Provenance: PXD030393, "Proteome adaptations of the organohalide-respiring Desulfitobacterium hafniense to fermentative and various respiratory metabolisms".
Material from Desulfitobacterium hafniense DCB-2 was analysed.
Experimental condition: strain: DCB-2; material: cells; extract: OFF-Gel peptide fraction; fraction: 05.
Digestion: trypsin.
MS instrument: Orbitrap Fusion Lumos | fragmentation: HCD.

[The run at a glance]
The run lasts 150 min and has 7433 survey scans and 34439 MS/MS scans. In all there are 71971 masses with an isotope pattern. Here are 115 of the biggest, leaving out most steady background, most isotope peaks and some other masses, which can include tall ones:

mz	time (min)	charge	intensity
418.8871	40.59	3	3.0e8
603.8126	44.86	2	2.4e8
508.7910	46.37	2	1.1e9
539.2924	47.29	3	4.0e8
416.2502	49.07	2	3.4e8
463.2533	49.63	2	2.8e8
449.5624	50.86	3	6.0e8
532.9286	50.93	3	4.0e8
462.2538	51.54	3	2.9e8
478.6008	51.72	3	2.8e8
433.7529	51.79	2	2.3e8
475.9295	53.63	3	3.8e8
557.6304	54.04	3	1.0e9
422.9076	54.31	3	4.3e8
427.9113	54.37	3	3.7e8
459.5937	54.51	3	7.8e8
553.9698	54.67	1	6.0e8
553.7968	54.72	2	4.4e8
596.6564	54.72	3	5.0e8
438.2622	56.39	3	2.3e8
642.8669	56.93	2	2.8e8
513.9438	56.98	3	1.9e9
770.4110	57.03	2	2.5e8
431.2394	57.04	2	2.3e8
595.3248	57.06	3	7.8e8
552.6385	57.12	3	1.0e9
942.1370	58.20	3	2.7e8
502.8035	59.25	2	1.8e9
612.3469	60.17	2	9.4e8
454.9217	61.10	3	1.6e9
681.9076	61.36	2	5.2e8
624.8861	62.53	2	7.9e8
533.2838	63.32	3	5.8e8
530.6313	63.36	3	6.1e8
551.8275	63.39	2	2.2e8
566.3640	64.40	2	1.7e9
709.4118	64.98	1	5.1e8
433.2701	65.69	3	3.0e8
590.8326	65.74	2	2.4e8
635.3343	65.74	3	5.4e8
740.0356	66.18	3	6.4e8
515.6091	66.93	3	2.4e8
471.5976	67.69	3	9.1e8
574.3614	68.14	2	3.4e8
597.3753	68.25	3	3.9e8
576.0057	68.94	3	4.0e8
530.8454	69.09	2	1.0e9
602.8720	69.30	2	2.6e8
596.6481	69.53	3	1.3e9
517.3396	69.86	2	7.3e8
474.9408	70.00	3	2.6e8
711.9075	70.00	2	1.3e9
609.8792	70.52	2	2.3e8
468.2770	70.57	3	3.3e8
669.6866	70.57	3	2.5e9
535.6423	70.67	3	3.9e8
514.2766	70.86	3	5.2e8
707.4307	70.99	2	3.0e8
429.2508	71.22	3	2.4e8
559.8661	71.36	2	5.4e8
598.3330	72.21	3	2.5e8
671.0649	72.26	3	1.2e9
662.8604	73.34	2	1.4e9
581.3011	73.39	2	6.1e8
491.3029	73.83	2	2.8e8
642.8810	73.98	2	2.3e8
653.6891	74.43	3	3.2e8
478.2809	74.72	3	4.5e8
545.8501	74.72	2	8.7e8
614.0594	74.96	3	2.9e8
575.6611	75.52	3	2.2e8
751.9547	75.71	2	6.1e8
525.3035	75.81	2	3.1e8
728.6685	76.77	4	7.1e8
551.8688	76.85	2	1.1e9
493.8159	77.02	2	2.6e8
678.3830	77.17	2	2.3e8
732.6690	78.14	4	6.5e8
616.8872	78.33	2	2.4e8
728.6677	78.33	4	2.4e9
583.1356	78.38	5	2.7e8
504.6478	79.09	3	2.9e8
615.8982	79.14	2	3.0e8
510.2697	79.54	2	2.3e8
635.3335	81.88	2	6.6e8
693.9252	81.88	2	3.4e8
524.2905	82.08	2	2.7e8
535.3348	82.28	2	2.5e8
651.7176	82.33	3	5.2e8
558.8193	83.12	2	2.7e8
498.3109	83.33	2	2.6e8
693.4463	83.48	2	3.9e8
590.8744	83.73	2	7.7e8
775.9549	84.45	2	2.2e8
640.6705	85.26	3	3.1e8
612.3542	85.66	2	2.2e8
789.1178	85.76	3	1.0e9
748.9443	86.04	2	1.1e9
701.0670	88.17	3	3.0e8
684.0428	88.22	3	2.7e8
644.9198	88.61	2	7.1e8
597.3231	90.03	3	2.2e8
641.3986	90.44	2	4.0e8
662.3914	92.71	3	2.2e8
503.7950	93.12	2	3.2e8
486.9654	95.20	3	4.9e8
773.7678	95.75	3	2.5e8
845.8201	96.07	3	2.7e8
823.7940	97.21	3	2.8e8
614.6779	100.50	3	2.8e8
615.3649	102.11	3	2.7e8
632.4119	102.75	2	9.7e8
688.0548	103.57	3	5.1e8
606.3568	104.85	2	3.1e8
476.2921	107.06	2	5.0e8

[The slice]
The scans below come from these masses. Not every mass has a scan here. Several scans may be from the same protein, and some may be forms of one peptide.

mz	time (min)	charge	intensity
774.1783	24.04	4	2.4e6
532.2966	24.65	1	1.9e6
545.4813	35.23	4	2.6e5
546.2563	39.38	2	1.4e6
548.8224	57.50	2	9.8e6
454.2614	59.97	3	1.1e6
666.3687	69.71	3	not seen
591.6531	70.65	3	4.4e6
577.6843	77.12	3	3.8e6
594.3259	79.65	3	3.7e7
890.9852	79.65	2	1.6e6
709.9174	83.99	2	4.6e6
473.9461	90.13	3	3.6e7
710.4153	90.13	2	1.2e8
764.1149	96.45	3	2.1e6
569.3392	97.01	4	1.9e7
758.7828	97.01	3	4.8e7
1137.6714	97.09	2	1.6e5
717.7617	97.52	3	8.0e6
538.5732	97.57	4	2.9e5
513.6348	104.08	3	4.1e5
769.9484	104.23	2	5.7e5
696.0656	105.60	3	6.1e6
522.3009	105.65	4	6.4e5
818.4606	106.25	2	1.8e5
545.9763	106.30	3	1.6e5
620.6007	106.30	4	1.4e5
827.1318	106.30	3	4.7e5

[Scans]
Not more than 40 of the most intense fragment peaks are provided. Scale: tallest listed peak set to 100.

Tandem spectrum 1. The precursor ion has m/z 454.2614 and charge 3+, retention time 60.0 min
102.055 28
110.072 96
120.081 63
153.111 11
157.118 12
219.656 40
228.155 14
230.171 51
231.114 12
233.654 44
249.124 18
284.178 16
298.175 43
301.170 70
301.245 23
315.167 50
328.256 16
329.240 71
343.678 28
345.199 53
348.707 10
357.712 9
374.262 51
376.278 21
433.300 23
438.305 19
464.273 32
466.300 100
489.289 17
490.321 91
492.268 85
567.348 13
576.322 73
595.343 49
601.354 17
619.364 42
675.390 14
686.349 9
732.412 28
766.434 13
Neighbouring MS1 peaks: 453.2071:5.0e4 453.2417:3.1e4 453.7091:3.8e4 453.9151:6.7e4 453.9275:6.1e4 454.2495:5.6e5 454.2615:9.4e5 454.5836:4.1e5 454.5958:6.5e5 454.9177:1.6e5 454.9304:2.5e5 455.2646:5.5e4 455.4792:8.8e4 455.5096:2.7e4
Candidate peptides:
  (tmt)-VHEFEGGK(tmt)	0.99
Protein: Dimethylsulfoxide reductase, chain B (Dhaf_4695, B8FXU0)
Peak assignments: 376.28 [y1+]; 433.30 [y2+]; 490.32 [y3+]; 619.36 [y4+]; 766.43 [y5+]; 329.24 [b1+]; 466.30 [b2+]; 233.65 [b2++]; 595.34 [b3+]; 298.18 [b3++]; 601.35 [y4-H2O+]; 301.25 [a1+]; 438.31 [a2+]; 567.35 [a3+]; 102.06 [imm(E)]; 110.07 [imm(H)]; 120.08 [imm(F)]; 230.17 [intact tag]

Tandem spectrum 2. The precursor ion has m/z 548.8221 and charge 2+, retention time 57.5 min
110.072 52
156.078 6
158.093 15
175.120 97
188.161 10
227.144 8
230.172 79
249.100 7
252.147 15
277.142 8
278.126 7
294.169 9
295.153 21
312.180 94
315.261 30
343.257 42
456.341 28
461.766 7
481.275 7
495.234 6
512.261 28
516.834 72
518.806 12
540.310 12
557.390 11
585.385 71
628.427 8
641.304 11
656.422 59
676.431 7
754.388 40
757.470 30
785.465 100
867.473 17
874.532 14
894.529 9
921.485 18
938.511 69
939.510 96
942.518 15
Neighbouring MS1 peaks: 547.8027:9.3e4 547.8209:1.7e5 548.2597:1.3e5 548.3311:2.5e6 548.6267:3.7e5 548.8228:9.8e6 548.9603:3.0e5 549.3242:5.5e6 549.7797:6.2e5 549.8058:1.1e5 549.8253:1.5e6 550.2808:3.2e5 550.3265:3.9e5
Candidate peptides:
  (tmt)-ILEAEHR	0.99
Protein: Phosphoribosylglycinamide formyltransferase (purN, B8FP04)
Peak assignments: 175.12 [y1+]; 312.18 [y2+]; 512.26 [y4+]; 641.30 [y5+]; 754.39 [y6+]; 343.26 [b1+]; 456.34 [b2+]; 585.39 [b3+]; 656.42 [b4+]; 785.47 [b5+]; 461.77 [b6++]; 158.09 [y1-NH3+]; 294.17 [y2-H2O+]; 295.15 [y2-NH3+]; 495.23 [y4-NH3+]; 315.26 [a1+]; 557.39 [a3+]; 628.43 [a4+]; 757.47 [a5+]; 540.31 [p-NH3++]; 110.07 [imm(H)]; 230.17 [intact tag]

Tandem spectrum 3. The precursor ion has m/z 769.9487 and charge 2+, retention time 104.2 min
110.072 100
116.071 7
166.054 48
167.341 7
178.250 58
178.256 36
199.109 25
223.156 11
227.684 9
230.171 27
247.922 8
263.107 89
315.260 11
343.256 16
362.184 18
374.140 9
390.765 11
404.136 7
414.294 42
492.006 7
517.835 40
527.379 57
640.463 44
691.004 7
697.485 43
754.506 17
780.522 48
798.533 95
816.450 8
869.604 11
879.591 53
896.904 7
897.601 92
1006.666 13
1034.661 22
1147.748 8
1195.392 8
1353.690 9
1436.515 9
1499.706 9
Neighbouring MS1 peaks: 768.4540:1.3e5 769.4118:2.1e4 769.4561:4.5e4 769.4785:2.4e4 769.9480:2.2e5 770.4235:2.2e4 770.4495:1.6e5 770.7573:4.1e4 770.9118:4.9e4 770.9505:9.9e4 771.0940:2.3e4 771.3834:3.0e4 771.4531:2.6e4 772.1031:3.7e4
Candidate peptides:
  (tmt)-LAIIGTVHIEPM(ox)	0.95
Protein: Lipoprotein (Dhaf_1485, B8FP12)
Peak assignments: 166.05 [y1+]; 263.11 [y2+]; 343.26 [b1+]; 414.29 [b2+]; 527.38 [b3+]; 640.46 [b4+]; 697.49 [b5+]; 798.53 [b6+]; 897.60 [b7+]; 1034.66 [b8+]; 517.84 [b8++]; 1147.75 [b9+]; 199.11 [y2-CH4SO+]; 374.14 [y3-H2O+]; 362.18 [y6-H2O++]; 780.52 [b6-H2O+]; 879.59 [b7-H2O+]; 315.26 [a1+]; 869.60 [a7+]; 1006.67 [a8+]; 110.07 [imm(H)]; 230.17 [intact tag]

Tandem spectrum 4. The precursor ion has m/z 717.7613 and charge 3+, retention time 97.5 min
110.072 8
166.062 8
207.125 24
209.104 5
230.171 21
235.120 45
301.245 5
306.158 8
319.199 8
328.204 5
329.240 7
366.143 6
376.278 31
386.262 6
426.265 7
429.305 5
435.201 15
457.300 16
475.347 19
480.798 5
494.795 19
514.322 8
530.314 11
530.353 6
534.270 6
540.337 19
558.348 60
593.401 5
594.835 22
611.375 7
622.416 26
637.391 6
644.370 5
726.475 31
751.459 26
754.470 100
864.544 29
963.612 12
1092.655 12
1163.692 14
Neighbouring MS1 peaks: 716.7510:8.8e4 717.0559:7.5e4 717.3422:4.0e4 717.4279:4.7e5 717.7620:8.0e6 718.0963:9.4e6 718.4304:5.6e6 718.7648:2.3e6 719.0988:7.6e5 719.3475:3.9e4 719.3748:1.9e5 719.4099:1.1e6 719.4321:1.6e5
Candidate peptides:
  (tmt)-VGATPVPHAEVLEFVK(tmt)	0.99
Protein: Lipoprotein (Dhaf_1485, B8FP12)
Peak assignments: 376.28 [y1+]; 475.35 [y2+]; 622.42 [y3+]; 751.46 [y4+]; 864.54 [y5+]; 963.61 [y6+]; 1092.66 [y7+]; 1163.69 [y8+]; 329.24 [b1+]; 386.26 [b2+]; 457.30 [b3+]; 558.35 [b4+]; 754.47 [b6+]; 494.80 [b8++]; 530.31 [b9++]; 594.84 [b10++]; 644.37 [b11++]; 540.34 [b4-H2O+]; 637.39 [b5-H2O+]; 301.25 [a1+]; 429.31 [a3+]; 530.35 [a4+]; 726.48 [a6+]; 207.13 [internal-PH-CO]; 209.10 [internal-HA]; 235.12 [internal-PH]; 306.16 [internal-PHA]; 435.20 [internal-PHAE]; 534.27 [internal-PHAEV]; 110.07 [imm(H)]; 230.17 [intact tag]

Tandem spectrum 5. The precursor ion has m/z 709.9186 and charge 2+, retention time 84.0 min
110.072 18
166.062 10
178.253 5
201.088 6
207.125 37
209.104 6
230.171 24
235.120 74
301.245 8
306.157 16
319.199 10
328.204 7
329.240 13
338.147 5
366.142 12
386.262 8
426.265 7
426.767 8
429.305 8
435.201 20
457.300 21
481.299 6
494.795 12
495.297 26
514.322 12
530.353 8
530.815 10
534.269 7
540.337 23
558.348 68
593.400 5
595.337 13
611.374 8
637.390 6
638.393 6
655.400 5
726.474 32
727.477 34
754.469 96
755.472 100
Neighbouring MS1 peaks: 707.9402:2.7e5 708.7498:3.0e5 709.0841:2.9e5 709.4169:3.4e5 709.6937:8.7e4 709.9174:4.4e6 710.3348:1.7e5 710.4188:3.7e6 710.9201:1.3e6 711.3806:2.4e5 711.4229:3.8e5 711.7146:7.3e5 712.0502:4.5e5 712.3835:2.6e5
Relative to scan 4, the neutral mass is about 732.44 Da lighter. Recurring here: scan 4's b1+, b2+, b3+, b4+, b6+ and b8++.
Candidate peptides:
  (tmt)-VGATPVPHAEVL	0.99
Protein: Lipoprotein (Dhaf_1485, B8FP12)
Peak assignments: 329.24 [b1+]; 386.26 [b2+]; 457.30 [b3+]; 558.35 [b4+]; 655.40 [b5+]; 754.47 [b6+]; 494.80 [b8++]; 540.34 [b4-H2O+]; 637.39 [b5-H2O+]; 301.25 [a1+]; 429.31 [a3+]; 530.35 [a4+]; 726.47 [a6+]; 306.16 [internal-PHA]; 338.15 [internal-HAE]; 435.20 [internal-PHAE]; 534.27 [internal-PHAEV]; 110.07 [imm(H)]; 230.17 [intact tag]

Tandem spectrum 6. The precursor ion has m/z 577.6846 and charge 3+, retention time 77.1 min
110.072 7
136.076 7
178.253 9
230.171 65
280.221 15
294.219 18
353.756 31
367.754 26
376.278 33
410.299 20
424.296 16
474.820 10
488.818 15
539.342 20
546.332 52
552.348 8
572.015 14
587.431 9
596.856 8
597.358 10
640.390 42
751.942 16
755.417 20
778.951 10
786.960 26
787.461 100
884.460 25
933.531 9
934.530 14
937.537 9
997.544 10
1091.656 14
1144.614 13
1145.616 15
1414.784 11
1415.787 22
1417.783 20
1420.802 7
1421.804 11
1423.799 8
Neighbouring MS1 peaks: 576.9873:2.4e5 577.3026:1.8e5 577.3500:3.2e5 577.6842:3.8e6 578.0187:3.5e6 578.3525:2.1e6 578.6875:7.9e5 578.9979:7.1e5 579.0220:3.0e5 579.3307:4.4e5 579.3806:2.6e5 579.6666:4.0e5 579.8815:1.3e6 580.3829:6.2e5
Candidate peptides:
  (tmt)-K(tmt)FIEDTYK(tmt)	0.99
Protein: Lipoprotein (Dhaf_1485, B8FP12)
Peak assignments: 376.28 [y1+]; 539.34 [y2+]; 640.39 [y3+]; 755.42 [y4+]; 884.46 [y5+]; 997.54 [y6+]; 1144.61 [y7+]; 587.43 [b1+]; 294.22 [b1++]; 367.75 [b2++]; 424.30 [b3++]; 488.82 [b4++]; 1091.66 [b5+]; 546.33 [b5++]; 596.86 [b6++]; 136.08 [imm(Y)]; 230.17 [intact tag]; 597.36 [b6++ M+1]; 1145.62 [y7+ M+1]

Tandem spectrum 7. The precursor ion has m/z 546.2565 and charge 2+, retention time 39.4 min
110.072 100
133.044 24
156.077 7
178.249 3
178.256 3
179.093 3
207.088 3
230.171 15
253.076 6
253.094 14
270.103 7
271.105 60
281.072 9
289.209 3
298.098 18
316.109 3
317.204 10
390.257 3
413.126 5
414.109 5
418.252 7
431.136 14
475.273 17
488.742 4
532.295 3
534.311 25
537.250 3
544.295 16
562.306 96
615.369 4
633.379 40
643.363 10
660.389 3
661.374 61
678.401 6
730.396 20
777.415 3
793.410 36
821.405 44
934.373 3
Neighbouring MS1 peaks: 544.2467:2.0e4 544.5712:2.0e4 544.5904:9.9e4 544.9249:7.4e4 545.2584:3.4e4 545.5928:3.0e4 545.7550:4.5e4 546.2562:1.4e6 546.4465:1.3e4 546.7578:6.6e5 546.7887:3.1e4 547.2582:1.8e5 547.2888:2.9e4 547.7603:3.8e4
Candidate peptides:
  (tmt)-STGSVC(cam)HD	0.99
Protein: Dinitrogenase iron-molybdenum cofactor biosynthesis protein (Dhaf_1986, B8FRB1)
Peak assignments: 271.11 [y2+]; 431.14 [y3+]; 317.20 [b1+]; 418.25 [b2+]; 475.27 [b3+]; 562.31 [b4+]; 661.37 [b5+]; 821.41 [b6+]; 253.09 [y2-H2O+]; 413.13 [y3-H2O+]; 544.30 [b4-H2O+]; 643.36 [b5-H2O+]; 289.21 [a1+]; 390.26 [a2+]; 534.31 [a4+]; 633.38 [a5+]; 793.41 [a6+]; 537.25 [p-H2O++]; 270.10 [internal-C(cam)H-CO]; 298.10 [internal-C(cam)H]; 110.07 [imm(H)]; 133.04 [imm(C(cam))]; 230.17 [intact tag]

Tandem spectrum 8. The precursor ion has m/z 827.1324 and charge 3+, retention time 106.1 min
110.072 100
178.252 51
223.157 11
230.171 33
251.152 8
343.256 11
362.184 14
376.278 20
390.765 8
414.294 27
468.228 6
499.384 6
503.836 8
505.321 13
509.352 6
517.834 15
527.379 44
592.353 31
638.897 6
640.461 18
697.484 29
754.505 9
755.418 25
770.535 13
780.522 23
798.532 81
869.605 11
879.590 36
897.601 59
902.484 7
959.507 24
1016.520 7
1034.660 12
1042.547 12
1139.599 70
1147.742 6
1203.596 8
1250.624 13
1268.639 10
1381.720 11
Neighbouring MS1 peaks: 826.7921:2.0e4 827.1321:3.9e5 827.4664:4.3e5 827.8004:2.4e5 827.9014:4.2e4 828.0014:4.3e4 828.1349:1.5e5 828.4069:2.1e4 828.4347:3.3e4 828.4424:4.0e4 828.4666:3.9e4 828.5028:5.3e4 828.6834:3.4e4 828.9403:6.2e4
Compared with scan 3, this peptide measures about 940.49 Da heavier. The peaks in common include scan 3's b3+, b4+, b5+, b6+, b7+, b8+, b8++ and b9+. Shifted by that mass: that scan's y2+ to 1203.60 (y8+ here).
Candidate peptides:
  (tmt)-LAIIGTVHIEPM(ox)GFYSEK(tmt)	0.99
Protein: Lipoprotein (Dhaf_1485, B8FP12)
Peak assignments: 376.28 [y1+]; 505.32 [y2+]; 592.35 [y3+]; 755.42 [y4+]; 902.48 [y5+]; 959.51 [y6+]; 1203.60 [y8+]; 343.26 [b1+]; 414.29 [b2+]; 527.38 [b3+]; 640.46 [b4+]; 697.48 [b5+]; 798.53 [b6+]; 897.60 [b7+]; 1034.66 [b8+]; 517.83 [b8++]; 1147.74 [b9+]; 638.90 [b10++]; 1042.55 [y7-CH4SO+]; 1139.60 [y8-CH4SO+]; 1268.64 [y9-CH4SO+]; 1381.72 [y10-CH4SO+]; 780.52 [b6-H2O+]; 879.59 [b7-H2O+]; 499.38 [a3+]; 770.54 [a6+]; 869.61 [a7+]; 223.16 [internal-HI-CO]; 251.15 [internal-HI]; 110.07 [imm(H)]; 230.17 [intact tag]

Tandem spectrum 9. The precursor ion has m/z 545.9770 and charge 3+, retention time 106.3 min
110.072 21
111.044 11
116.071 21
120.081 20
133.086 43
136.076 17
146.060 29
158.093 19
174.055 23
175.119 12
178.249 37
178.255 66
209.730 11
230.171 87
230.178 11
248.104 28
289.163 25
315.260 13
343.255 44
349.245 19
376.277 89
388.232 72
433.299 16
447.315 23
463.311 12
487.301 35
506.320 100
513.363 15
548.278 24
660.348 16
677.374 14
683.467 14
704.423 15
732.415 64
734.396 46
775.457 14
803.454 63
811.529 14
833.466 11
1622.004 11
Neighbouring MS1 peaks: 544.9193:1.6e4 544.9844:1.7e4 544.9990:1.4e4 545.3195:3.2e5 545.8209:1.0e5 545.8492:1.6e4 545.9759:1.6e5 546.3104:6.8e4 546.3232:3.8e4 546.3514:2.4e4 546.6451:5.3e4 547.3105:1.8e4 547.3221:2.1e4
Candidate peptides:
  (tmt)-LYPEAVGW(kyn)VVGGR	0.90
Protein: Phosphoribosylglycinamide formyltransferase (purN, B8FP04)
Peak assignments: 175.12 [y1+]; 289.16 [y3+]; 388.23 [y4+]; 487.30 [y5+]; 677.37 [y6+]; 734.40 [y7+]; 833.47 [y8+]; 343.26 [b1+]; 506.32 [b2+]; 732.42 [b4+]; 803.45 [b5+]; 158.09 [y1-NH3+]; 660.35 [y6-NH3+]; 315.26 [a1+]; 704.42 [a4+]; 775.46 [a5+]; 248.10 [internal-GW(kyn)]; 136.08 [imm(Y)]; 230.17 [intact tag]

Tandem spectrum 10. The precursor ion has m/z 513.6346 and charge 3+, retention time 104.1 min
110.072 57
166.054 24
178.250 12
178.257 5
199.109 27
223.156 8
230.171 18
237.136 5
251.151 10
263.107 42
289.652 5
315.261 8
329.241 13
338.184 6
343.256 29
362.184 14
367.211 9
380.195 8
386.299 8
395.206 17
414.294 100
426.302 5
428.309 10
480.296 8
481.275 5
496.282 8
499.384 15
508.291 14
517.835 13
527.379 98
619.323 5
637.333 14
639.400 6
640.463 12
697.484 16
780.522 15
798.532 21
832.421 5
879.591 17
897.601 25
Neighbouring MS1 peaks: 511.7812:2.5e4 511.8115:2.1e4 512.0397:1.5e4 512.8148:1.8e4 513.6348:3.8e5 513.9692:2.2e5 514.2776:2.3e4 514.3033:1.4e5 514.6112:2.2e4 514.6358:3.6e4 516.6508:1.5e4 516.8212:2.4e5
The same neutral mass as scan 3, in a different charge state and at about the same time. The peaks in common include that scan's b3+, b4+, b5+, b6+, b7+, b8++, y1+ and y2+.
Candidate peptides:
  (tmt)-LAIIGTVHIEPM(ox)	0.98
Protein: Lipoprotein (Dhaf_1485, B8FP12)
Peak assignments: 166.05 [y1+]; 263.11 [y2+]; 343.26 [b1+]; 414.29 [b2+]; 527.38 [b3+]; 640.46 [b4+]; 697.48 [b5+]; 798.53 [b6+]; 897.60 [b7+]; 517.84 [b8++]; 199.11 [y2-CH4SO+]; 362.18 [y6-H2O++]; 780.52 [b6-H2O+]; 879.59 [b7-H2O+]; 315.26 [a1+]; 386.30 [a2+]; 499.38 [a3+]; 223.16 [internal-HI-CO]; 237.14 [internal-VH]; 251.15 [internal-HI]; 338.18 [internal-TVH]; 380.20 [internal-HIE]; 395.21 [internal-GTVH]; 110.07 [imm(H)]; 230.17 [intact tag]

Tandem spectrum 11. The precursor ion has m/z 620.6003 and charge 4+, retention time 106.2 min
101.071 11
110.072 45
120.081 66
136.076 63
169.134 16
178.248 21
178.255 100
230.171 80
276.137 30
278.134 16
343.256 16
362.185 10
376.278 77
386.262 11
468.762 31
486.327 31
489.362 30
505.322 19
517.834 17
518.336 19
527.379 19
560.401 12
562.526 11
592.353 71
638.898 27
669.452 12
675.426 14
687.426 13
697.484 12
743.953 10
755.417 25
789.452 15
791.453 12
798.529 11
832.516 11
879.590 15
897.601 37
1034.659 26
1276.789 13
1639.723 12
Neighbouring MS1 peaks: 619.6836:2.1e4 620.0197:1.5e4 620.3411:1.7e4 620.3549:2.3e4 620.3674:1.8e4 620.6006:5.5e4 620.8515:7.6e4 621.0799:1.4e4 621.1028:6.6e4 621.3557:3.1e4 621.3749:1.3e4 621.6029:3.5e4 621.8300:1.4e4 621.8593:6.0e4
The same neutral mass as scan 8, in a different charge state and at about the same time. Recurring here: that scan's b7+, b8+, b8++, b10++, y1+, y2+, y3+ and y4+.
Candidate peptides:
  (tmt)-LAIIGTVHIEPM(ox)GFYSEK(tmt)	0.99
Protein: Lipoprotein (Dhaf_1485, B8FP12)
Peak assignments: 376.28 [y1+]; 505.32 [y2+]; 592.35 [y3+]; 755.42 [y4+]; 343.26 [b1+]; 527.38 [b3+]; 697.48 [b5+]; 798.53 [b6+]; 897.60 [b7+]; 1034.66 [b8+]; 517.83 [b8++]; 1276.79 [b10+]; 638.90 [b10++]; 687.43 [b11++]; 789.45 [b13++]; 879.59 [b7-H2O+]; 110.07 [imm(H)]; 120.08 [imm(F)]; 136.08 [imm(Y)]; 230.17 [intact tag]; 518.34 [b8++ M+1]

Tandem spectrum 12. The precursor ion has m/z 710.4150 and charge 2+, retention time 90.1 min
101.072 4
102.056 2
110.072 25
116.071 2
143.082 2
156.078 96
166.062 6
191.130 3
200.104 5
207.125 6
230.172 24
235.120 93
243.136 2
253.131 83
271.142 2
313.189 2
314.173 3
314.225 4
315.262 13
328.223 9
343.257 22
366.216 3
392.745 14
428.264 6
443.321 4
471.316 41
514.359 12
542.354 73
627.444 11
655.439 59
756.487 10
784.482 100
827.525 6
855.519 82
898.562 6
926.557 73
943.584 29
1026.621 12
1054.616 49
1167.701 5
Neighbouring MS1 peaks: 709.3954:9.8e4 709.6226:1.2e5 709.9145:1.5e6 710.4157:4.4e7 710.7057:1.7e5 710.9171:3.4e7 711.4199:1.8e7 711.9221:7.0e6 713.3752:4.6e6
Candidate peptides:
  (tmt)-IQAIEAAQLPH	0.99
Protein: Lipoprotein (Dhaf_1485, B8FP12)
Peak assignments: 156.08 [y1+]; 253.13 [y2+]; 366.22 [y3+]; 343.26 [b1+]; 471.32 [b2+]; 542.35 [b3+]; 655.44 [b4+]; 784.48 [b5+]; 855.52 [b6+]; 926.56 [b7+]; 1054.62 [b8+]; 1167.70 [b9+]; 235.12 [y2-H2O+]; 315.26 [a1+]; 443.32 [a2+]; 514.36 [a3+]; 627.44 [a4+]; 756.49 [a5+]; 827.53 [a6+]; 898.56 [a7+]; 1026.62 [a8+]; 143.08 [internal-AA]; 200.10 [internal-QA]; 243.14 [internal-IE]; 271.14 [internal-AAQ]; 313.19 [internal-QAI]; 314.17 [internal-AIE]; 101.07 [imm(Q)]; 102.06 [imm(E)]; 110.07 [imm(H)]; 230.17 [intact tag]

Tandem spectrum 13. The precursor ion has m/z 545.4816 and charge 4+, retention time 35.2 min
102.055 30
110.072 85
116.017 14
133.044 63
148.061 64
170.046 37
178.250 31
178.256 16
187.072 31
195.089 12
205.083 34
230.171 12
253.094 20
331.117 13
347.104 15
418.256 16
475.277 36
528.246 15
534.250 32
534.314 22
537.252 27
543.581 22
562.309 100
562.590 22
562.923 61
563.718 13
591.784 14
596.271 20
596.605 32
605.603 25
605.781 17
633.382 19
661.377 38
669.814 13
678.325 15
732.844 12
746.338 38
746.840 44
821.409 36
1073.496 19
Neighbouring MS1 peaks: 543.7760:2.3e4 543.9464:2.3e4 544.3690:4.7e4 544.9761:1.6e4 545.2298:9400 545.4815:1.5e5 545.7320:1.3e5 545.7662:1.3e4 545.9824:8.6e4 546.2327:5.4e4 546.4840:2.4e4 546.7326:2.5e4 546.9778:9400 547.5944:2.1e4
Relative to scan 7, this peptide measures about 1087.40 Da heavier. The peaks in common include scan 7's b2+, b3+, b4+, b5+ and b6+.
Candidate peptides:
  (tmt)-STGSVC(cam)HDHQH(ox)HGEC(cam)GE	0.80
  (tmt)-STGSVC(cam)HDHQHH(ox)GEC(cam)GE	0.05
The peaks do not settle the modification site.
Protein: Dinitrogenase iron-molybdenum cofactor biosynthesis protein (Dhaf_1986, B8FRB1)
Peak assignments, assuming the first: 148.06 [y1+]; 205.08 [y2+]; 418.26 [b2+]; 475.28 [b3+]; 562.31 [b4+]; 661.38 [b5+]; 821.41 [b6+]; 1073.50 [b8+]; 537.25 [b8++]; 605.78 [b9++]; 669.81 [b10++]; 746.34 [b11++]; 543.58 [b12+++]; 562.59 [b13+++]; 605.60 [b14+++]; 187.07 [y2-H2O+]; 347.10 [y3-H2O+]; 528.25 [b8-H2O++]; 534.31 [a4+]; 633.38 [a5+]; 195.09 [internal-HG]; 253.09 [internal-HD]; 102.06 [imm(E)]; 110.07 [imm(H)]; 133.04 [imm(C(cam))]; 230.17 [intact tag]; 746.84 [b11++ M+1]

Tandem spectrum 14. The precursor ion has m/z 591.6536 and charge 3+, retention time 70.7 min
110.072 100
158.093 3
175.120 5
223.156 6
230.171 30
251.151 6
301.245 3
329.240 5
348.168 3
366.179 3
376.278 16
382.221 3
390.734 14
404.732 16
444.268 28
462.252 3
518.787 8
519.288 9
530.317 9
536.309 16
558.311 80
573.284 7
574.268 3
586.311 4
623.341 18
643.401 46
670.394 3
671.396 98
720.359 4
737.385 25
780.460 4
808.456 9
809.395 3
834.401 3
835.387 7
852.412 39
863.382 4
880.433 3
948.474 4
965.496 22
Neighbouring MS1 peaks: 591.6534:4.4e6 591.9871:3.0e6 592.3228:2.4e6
Candidate peptides:
  (tmt)-VDNLHLDNSC(cam)K(tmt)	0.99
Protein: Uncharacterized protein (Dhaf_4247, B8FUI4)
Peak assignments: 376.28 [y1+]; 536.31 [y2+]; 623.34 [y3+]; 737.39 [y4+]; 852.41 [y5+]; 965.50 [y6+]; 329.24 [b1+]; 444.27 [b2+]; 558.31 [b3+]; 671.40 [b4+]; 808.46 [b5+]; 404.73 [b5++]; 518.79 [b7++]; 720.36 [y4-NH3+]; 834.40 [y5-H2O+]; 835.39 [y5-NH3+]; 948.47 [y6-NH3+]; 301.25 [a1+]; 530.32 [a3+]; 643.40 [a4+]; 780.46 [a5+]; 223.16 [internal-LH-CO]; 251.15 [internal-LH]; 366.18 [internal-HLD]; 110.07 [imm(H)]; 230.17 [intact tag]; 519.29 [b7++ M+1]

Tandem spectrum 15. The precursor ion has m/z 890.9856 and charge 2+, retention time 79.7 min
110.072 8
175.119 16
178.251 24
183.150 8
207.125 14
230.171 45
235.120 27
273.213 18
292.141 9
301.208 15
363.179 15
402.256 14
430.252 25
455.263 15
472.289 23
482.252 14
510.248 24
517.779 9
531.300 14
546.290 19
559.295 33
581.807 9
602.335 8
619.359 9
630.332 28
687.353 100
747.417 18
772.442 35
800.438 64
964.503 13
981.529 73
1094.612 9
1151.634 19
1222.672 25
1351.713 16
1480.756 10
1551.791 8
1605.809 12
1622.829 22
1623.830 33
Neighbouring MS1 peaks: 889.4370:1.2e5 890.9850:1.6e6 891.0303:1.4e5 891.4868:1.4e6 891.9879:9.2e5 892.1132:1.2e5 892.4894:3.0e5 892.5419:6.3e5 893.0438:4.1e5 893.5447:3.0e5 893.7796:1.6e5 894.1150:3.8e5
Candidate peptides:
  (tmt)-AEEAGIPHGAFPLSR	0.99
Protein: Phosphoribosylglycinamide formyltransferase (purN, B8FP04)
Peak assignments: 175.12 [y1+]; 472.29 [y4+]; 619.36 [y5+]; 747.42 [y7+]; 981.53 [y9+]; 1094.61 [y10+]; 1151.63 [y11+]; 1222.67 [y12+]; 1351.71 [y13+]; 1480.76 [y14+]; 301.21 [b1+]; 430.25 [b2+]; 559.30 [b3+]; 630.33 [b4+]; 687.35 [b5+]; 800.44 [b6+]; 517.78 [b8++]; 546.29 [b9++]; 581.81 [b10++]; 455.26 [y4-NH3+]; 602.34 [y5-NH3+]; 964.50 [y9-NH3+]; 273.21 [a1+]; 402.26 [a2+]; 531.30 [a3+]; 772.44 [a6+]; 207.13 [internal-PH-CO]; 235.12 [internal-PH]; 292.14 [internal-PHG]; 363.18 [internal-PHGA]; 510.25 [internal-PHGAF]; 110.07 [imm(H)]; 230.17 [intact tag]

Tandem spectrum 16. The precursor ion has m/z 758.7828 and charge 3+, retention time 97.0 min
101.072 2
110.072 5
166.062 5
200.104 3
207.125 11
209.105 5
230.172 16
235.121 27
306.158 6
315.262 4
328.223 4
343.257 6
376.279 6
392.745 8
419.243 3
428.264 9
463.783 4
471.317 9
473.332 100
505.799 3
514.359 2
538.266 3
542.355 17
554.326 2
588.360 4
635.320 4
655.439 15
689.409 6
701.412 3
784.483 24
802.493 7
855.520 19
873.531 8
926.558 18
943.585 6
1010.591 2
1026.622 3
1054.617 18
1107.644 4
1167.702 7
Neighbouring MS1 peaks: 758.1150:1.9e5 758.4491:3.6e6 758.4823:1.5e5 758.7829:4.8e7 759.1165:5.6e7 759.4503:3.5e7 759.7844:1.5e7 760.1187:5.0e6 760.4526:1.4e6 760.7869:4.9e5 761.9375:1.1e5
Compared with scan 12, the neutral mass is about 854.51 Da heavier. Recurring here: that scan's b2+, b3+, b4+, b5+, b6+, b7+, b8+ and b9+. Moved by the same mass: scan 12's y1+ to 1010.59 (y7+ here), y2+ to 1107.64 (y8+ here).
Candidate peptides:
  (tmt)-IQAIEAAQLPHALTDPK(tmt)	0.99
Protein: Lipoprotein (Dhaf_1485, B8FP12)
Peak assignments: 376.28 [y1+]; 473.33 [y2+]; 588.36 [y3+]; 689.41 [y4+]; 802.49 [y5+]; 873.53 [y6+]; 1010.59 [y7+]; 505.80 [y7++]; 1107.64 [y8+]; 554.33 [y8++]; 343.26 [b1+]; 471.32 [b2+]; 542.36 [b3+]; 655.44 [b4+]; 784.48 [b5+]; 855.52 [b6+]; 926.56 [b7+]; 1054.62 [b8+]; 1167.70 [b9+]; 701.41 [b11++]; 392.75 [y5-H2O++]; 428.26 [y6-H2O++]; 315.26 [a1+]; 514.36 [a3+]; 1026.62 [a8+]; 200.10 [internal-QA]; 207.13 [internal-PH-CO]; 209.11 [internal-HA]; 235.12 [internal-PH]; 306.16 [internal-PHA]; 419.24 [internal-LPHA]; 635.32 [internal-PHALTD]; 101.07 [imm(Q)]; 110.07 [imm(H)]; 230.17 [intact tag]

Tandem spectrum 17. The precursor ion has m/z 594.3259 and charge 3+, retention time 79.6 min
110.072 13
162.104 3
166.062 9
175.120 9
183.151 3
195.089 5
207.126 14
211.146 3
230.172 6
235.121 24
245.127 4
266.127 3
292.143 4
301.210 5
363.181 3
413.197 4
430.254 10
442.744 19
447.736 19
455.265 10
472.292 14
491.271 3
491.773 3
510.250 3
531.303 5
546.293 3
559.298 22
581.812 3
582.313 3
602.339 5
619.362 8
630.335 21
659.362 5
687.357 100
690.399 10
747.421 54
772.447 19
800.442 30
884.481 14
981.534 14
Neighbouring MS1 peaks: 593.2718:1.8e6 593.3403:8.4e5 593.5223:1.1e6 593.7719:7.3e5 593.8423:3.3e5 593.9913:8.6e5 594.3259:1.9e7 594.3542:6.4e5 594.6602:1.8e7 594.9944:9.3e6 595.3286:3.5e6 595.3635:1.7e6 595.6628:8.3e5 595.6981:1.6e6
The same neutral mass as scan 15, at another charge and at about the same time. Shared peaks include that scan's b6+, b9++, b10++, y1+, y4+, y5+, y7+ and y9+.
Candidate peptides:
  (tmt)-AEEAGIPHGAFPLSR	0.99
Protein: Phosphoribosylglycinamide formyltransferase (purN, B8FP04)
Peak assignments: 175.12 [y1+]; 472.29 [y4+]; 619.36 [y5+]; 690.40 [y6+]; 747.42 [y7+]; 884.48 [y8+]; 442.74 [y8++]; 981.53 [y9+]; 491.27 [y9++]; 301.21 [b1+]; 430.25 [b2+]; 559.30 [b3+]; 630.34 [b4+]; 687.36 [b5+]; 800.44 [b6+]; 546.29 [b9++]; 581.81 [b10++]; 245.13 [y2-NH3+]; 455.27 [y4-NH3+]; 602.34 [y5-NH3+]; 531.30 [a3+]; 659.36 [a5+]; 772.45 [a6+]; 183.15 [internal-IP-CO]; 195.09 [internal-HG]; 207.13 [internal-PH-CO]; 211.15 [internal-IP]; 235.12 [internal-PH]; 266.13 [internal-HGA]; 292.14 [internal-PHG]; 363.18 [internal-PHGA]; 413.20 [internal-HGAF]; 510.25 [internal-PHGAF]; 110.07 [imm(H)]; 230.17 [intact tag]; 491.77 [y9++ M+1]; 582.31 [b10++ M+1]

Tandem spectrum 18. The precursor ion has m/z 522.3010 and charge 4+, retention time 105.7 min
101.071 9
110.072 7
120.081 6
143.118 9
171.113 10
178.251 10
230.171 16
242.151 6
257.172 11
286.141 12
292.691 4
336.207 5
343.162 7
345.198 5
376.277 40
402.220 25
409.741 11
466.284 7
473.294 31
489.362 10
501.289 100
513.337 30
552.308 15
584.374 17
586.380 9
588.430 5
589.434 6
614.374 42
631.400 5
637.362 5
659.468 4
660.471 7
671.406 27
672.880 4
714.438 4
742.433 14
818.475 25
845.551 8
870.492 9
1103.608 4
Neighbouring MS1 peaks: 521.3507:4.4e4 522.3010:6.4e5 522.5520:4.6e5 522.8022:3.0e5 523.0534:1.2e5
Candidate peptides:
  (tmt)-DGVLQAGLGDIFSAHK(tmt)	0.99
Protein: Peptidase U62 modulator of DNA gyrase (Dhaf_4088, B8FT81)
Peak assignments: 376.28 [y1+]; 513.34 [y2+]; 257.17 [y2++]; 584.37 [y3+]; 292.69 [y3++]; 671.41 [y4+]; 336.21 [y4++]; 818.48 [y5+]; 409.74 [y5++]; 466.28 [y6++]; 1103.61 [y8+]; 552.31 [y8++]; 637.36 [y10++]; 672.88 [y11++]; 345.20 [b1+]; 402.22 [b2+]; 501.29 [b3+]; 614.37 [b4+]; 742.43 [b5+]; 870.49 [b7+]; 473.29 [a3+]; 586.38 [a4+]; 714.44 [a5+]; 143.12 [internal-GL-CO]; 171.11 [internal-GL]; 242.15 [internal-LQ]; 286.14 [internal-LGD]; 343.16 [internal-GLGD]; 101.07 [imm(Q)]; 110.07 [imm(H)]; 120.08 [imm(F)]; 230.17 [intact tag]

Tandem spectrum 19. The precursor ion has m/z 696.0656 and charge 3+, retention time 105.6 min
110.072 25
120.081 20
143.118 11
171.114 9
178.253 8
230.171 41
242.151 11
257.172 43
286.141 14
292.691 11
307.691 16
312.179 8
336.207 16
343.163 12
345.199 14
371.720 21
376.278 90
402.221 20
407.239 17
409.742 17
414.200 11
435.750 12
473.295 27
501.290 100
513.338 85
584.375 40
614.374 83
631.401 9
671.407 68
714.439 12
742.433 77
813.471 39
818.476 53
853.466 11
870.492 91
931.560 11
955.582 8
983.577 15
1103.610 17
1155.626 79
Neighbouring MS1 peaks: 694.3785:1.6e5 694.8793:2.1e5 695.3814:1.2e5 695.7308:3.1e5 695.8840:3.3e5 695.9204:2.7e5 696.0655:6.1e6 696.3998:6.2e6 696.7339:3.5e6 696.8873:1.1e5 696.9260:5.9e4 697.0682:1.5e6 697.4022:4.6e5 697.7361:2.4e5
The same neutral mass as scan 18, in a different charge state and at about the same time. Shared peaks include that scan's y2++, y3+, y3++, y4+, y4++, y5+, y5++ and y8+.
Candidate peptides:
  (tmt)-DGVLQAGLGDIFSAHK(tmt)	0.99
Protein: Peptidase U62 modulator of DNA gyrase (Dhaf_4088, B8FT81)
Peak assignments: 376.28 [y1+]; 513.34 [y2+]; 257.17 [y2++]; 584.38 [y3+]; 292.69 [y3++]; 671.41 [y4+]; 336.21 [y4++]; 818.48 [y5+]; 409.74 [y5++]; 931.56 [y6+]; 1103.61 [y8+]; 345.20 [b1+]; 402.22 [b2+]; 501.29 [b3+]; 614.37 [b4+]; 742.43 [b5+]; 813.47 [b6+]; 870.49 [b7+]; 983.58 [b8+]; 1155.63 [b10+]; 853.47 [b7-NH3+]; 473.30 [a3+]; 714.44 [a5+]; 955.58 [a8+]; 143.12 [internal-GL-CO]; 171.11 [internal-GL]; 242.15 [internal-LQ]; 286.14 [internal-LGD]; 343.16 [internal-GLGD]; 110.07 [imm(H)]; 120.08 [imm(F)]; 230.17 [intact tag]

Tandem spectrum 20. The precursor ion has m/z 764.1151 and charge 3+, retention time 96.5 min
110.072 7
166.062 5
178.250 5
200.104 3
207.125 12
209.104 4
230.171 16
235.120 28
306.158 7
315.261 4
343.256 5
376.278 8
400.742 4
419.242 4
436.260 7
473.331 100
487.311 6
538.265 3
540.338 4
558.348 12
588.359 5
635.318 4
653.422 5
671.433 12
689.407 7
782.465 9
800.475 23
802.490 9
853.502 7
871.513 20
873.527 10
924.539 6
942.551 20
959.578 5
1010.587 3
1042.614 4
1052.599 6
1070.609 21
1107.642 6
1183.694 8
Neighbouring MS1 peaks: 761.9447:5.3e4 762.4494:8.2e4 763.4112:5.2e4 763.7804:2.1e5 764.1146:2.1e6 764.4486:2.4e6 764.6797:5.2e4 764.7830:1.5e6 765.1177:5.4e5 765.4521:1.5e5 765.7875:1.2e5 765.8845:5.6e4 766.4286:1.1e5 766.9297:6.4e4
Candidate peptides: unassigned

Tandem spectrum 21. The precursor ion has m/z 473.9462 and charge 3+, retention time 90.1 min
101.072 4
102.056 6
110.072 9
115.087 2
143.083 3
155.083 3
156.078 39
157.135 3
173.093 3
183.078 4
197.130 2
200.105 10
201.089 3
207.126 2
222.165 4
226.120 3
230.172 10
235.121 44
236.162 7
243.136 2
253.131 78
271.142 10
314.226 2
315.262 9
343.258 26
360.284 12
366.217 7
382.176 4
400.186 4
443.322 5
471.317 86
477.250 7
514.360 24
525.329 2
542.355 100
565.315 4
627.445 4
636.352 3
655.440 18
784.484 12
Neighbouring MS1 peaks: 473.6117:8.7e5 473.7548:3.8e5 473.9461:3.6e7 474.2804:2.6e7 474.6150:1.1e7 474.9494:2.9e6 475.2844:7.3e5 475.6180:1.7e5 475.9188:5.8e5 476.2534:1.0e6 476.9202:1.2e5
Same neutral mass as scan 12, at another charge and at about the same time. The peaks in common include that scan's b1+, b2+, b3+, b4+, b5+, y1+, y2+ and y3+.
Candidate peptides:
  (tmt)-IQAIEAAQLPH	0.99
Protein: Lipoprotein (Dhaf_1485, B8FP12)
Peak assignments: 156.08 [y1+]; 253.13 [y2+]; 366.22 [y3+]; 565.32 [y5+]; 636.35 [y6+]; 343.26 [b1+]; 471.32 [b2+]; 542.36 [b3+]; 655.44 [b4+]; 784.48 [b5+]; 235.12 [y2-H2O+]; 477.25 [y4-NH3+]; 525.33 [b3-NH3+]; 315.26 [a1+]; 443.32 [a2+]; 514.36 [a3+]; 627.45 [a4+]; 115.09 [internal-AA-CO]; 143.08 [internal-AA]; 173.09 [internal-EA-CO]; 183.08 [internal-EA-H2O]; 200.11 [internal-QA]; 201.09 [internal-EA]; 243.14 [internal-IE]; 271.14 [internal-AAQ]; 400.19 [internal-EAAQ]; 101.07 [imm(Q)]; 102.06 [imm(E)]; 110.07 [imm(H)]; 230.17 [intact tag]

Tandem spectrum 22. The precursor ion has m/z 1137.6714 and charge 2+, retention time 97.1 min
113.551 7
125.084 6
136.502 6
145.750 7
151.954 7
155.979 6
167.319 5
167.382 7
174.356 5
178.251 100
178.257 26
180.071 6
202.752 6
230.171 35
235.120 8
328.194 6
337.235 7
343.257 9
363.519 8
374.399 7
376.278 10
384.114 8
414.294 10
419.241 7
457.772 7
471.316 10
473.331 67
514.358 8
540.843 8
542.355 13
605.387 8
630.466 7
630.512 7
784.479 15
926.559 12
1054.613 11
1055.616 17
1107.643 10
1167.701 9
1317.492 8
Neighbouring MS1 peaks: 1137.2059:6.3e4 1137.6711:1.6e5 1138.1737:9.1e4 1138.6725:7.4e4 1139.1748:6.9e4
The same neutral mass as scan 16, at another charge and at about the same time. Recurring here: scan 16's b3+, b5+, b7+, b8+, b9+, y1+, y2+ and y8+.
Candidate peptides:
  (tmt)-IQAIEAAQLPHALTDPK(tmt)	0.99
Protein: Lipoprotein (Dhaf_1485, B8FP12)
Peak assignments: 376.28 [y1+]; 473.33 [y2+]; 1107.64 [y8+]; 343.26 [b1+]; 471.32 [b2+]; 542.36 [b3+]; 784.48 [b5+]; 926.56 [b7+]; 1054.61 [b8+]; 1167.70 [b9+]; 514.36 [a3+]; 419.24 [internal-LPHA]; 230.17 [intact tag]

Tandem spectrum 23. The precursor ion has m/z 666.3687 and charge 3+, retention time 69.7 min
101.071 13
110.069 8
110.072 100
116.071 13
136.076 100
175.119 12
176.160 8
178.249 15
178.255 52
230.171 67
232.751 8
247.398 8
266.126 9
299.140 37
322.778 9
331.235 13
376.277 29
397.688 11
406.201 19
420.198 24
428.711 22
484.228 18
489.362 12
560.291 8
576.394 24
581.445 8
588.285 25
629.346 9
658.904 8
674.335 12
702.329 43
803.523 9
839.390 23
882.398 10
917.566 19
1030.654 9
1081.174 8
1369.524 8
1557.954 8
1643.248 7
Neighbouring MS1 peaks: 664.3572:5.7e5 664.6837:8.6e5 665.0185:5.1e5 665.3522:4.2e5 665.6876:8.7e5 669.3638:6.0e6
Candidate peptides:
  (tmt)-DNENHQINGGISLK(tmt)	0.99
Protein: Uncharacterized protein (Dhaf_4247, B8FUI4)
Peak assignments: 376.28 [y1+]; 489.36 [y2+]; 576.39 [y3+]; 803.52 [y6+]; 917.57 [y7+]; 1030.65 [y8+]; 588.29 [b3+]; 702.33 [b4+]; 839.39 [b5+]; 420.20 [b5++]; 484.23 [b6++]; 560.29 [a3+]; 674.34 [a4+]; 266.13 [internal-HQ]; 101.07 [imm(Q)]; 110.07 [imm(H)]; 230.17 [intact tag]

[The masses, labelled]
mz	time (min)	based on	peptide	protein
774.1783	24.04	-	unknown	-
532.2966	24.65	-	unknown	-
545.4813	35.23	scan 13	(tmt)-STGSVC(cam)HDHQH(ox)HGEC(cam)GE (site uncertain)	Dinitrogenase iron-molybdenum cofactor biosynthesis protein (B8FRB1)
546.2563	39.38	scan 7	(tmt)-STGSVC(cam)HD	Dinitrogenase iron-molybdenum cofactor biosynthesis protein (B8FRB1)
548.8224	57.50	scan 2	(tmt)-ILEAEHR	purN
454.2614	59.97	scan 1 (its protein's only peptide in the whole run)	(tmt)-VHEFEGGK(tmt)	Dimethylsulfoxide reductase, chain B (B8FXU0) (rests on one peptide)
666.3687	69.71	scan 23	(tmt)-DNENHQINGGISLK(tmt)	Uncharacterized protein (B8FUI4)
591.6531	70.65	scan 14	(tmt)-VDNLHLDNSC(cam)K(tmt)	Uncharacterized protein (B8FUI4)
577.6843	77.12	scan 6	(tmt)-K(tmt)FIEDTYK(tmt)	Lipoprotein (B8FP12)
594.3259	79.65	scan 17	(tmt)-AEEAGIPHGAFPLSR	purN
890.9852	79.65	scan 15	(tmt)-AEEAGIPHGAFPLSR	purN
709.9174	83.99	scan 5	(tmt)-VGATPVPHAEVL	Lipoprotein (B8FP12)
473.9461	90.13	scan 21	(tmt)-IQAIEAAQLPH	Lipoprotein (B8FP12)
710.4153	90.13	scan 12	(tmt)-IQAIEAAQLPH	Lipoprotein (B8FP12)
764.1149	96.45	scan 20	unknown	-
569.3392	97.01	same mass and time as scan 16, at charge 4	(tmt)-IQAIEAAQLPHALTDPK(tmt)	Lipoprotein (B8FP12)
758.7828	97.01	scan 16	(tmt)-IQAIEAAQLPHALTDPK(tmt)	Lipoprotein (B8FP12)
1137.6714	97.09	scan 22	(tmt)-IQAIEAAQLPHALTDPK(tmt)	Lipoprotein (B8FP12)
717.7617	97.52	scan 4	(tmt)-VGATPVPHAEVLEFVK(tmt)	Lipoprotein (B8FP12)
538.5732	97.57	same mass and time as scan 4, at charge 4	(tmt)-VGATPVPHAEVLEFVK(tmt)	Lipoprotein (B8FP12)
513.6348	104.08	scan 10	(tmt)-LAIIGTVHIEPM(ox)	Lipoprotein (B8FP12)
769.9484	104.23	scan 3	(tmt)-LAIIGTVHIEPM(ox)	Lipoprotein (B8FP12)
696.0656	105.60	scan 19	(tmt)-DGVLQAGLGDIFSAHK(tmt)	Peptidase U62 modulator of DNA gyrase (B8FT81)
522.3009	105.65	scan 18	(tmt)-DGVLQAGLGDIFSAHK(tmt)	Peptidase U62 modulator of DNA gyrase (B8FT81)
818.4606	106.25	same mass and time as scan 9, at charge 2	(tmt)-LYPEAVGW(kyn)VVGGR	purN
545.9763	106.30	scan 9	(tmt)-LYPEAVGW(kyn)VVGGR	purN
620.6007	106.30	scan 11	(tmt)-LAIIGTVHIEPM(ox)GFYSEK(tmt)	Lipoprotein (B8FP12)
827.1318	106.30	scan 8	(tmt)-LAIIGTVHIEPM(ox)GFYSEK(tmt)	Lipoprotein (B8FP12)

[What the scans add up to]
- Scans 2, 9, 15 and 17: 3 peptides of Phosphoribosylglycinamide formyltransferase (purN, B8FP04). These scans cover residues 47-61 and 170-189 of its 200 residues.
- Scans 3, 4, 5, 6, 8, 10, 11, 12, 16, 21 and 22: 7 peptides of Lipoprotein (Dhaf_1485, B8FP12). These scans cover residues 47-62, 113-130, 189-205 and 267-274 of its 281 residues.
- Scans 7 and 13: 2 peptides of Dinitrogenase iron-molybdenum cofactor biosynthesis protein (Dhaf_1986, B8FRB1). These scans cover residues 103-119 of its 119 residues.
- Scans 14 and 23: 2 peptides of Uncharacterized protein (Dhaf_4247, B8FUI4). These scans cover residues 40-50 and 68-81 of its 230 residues.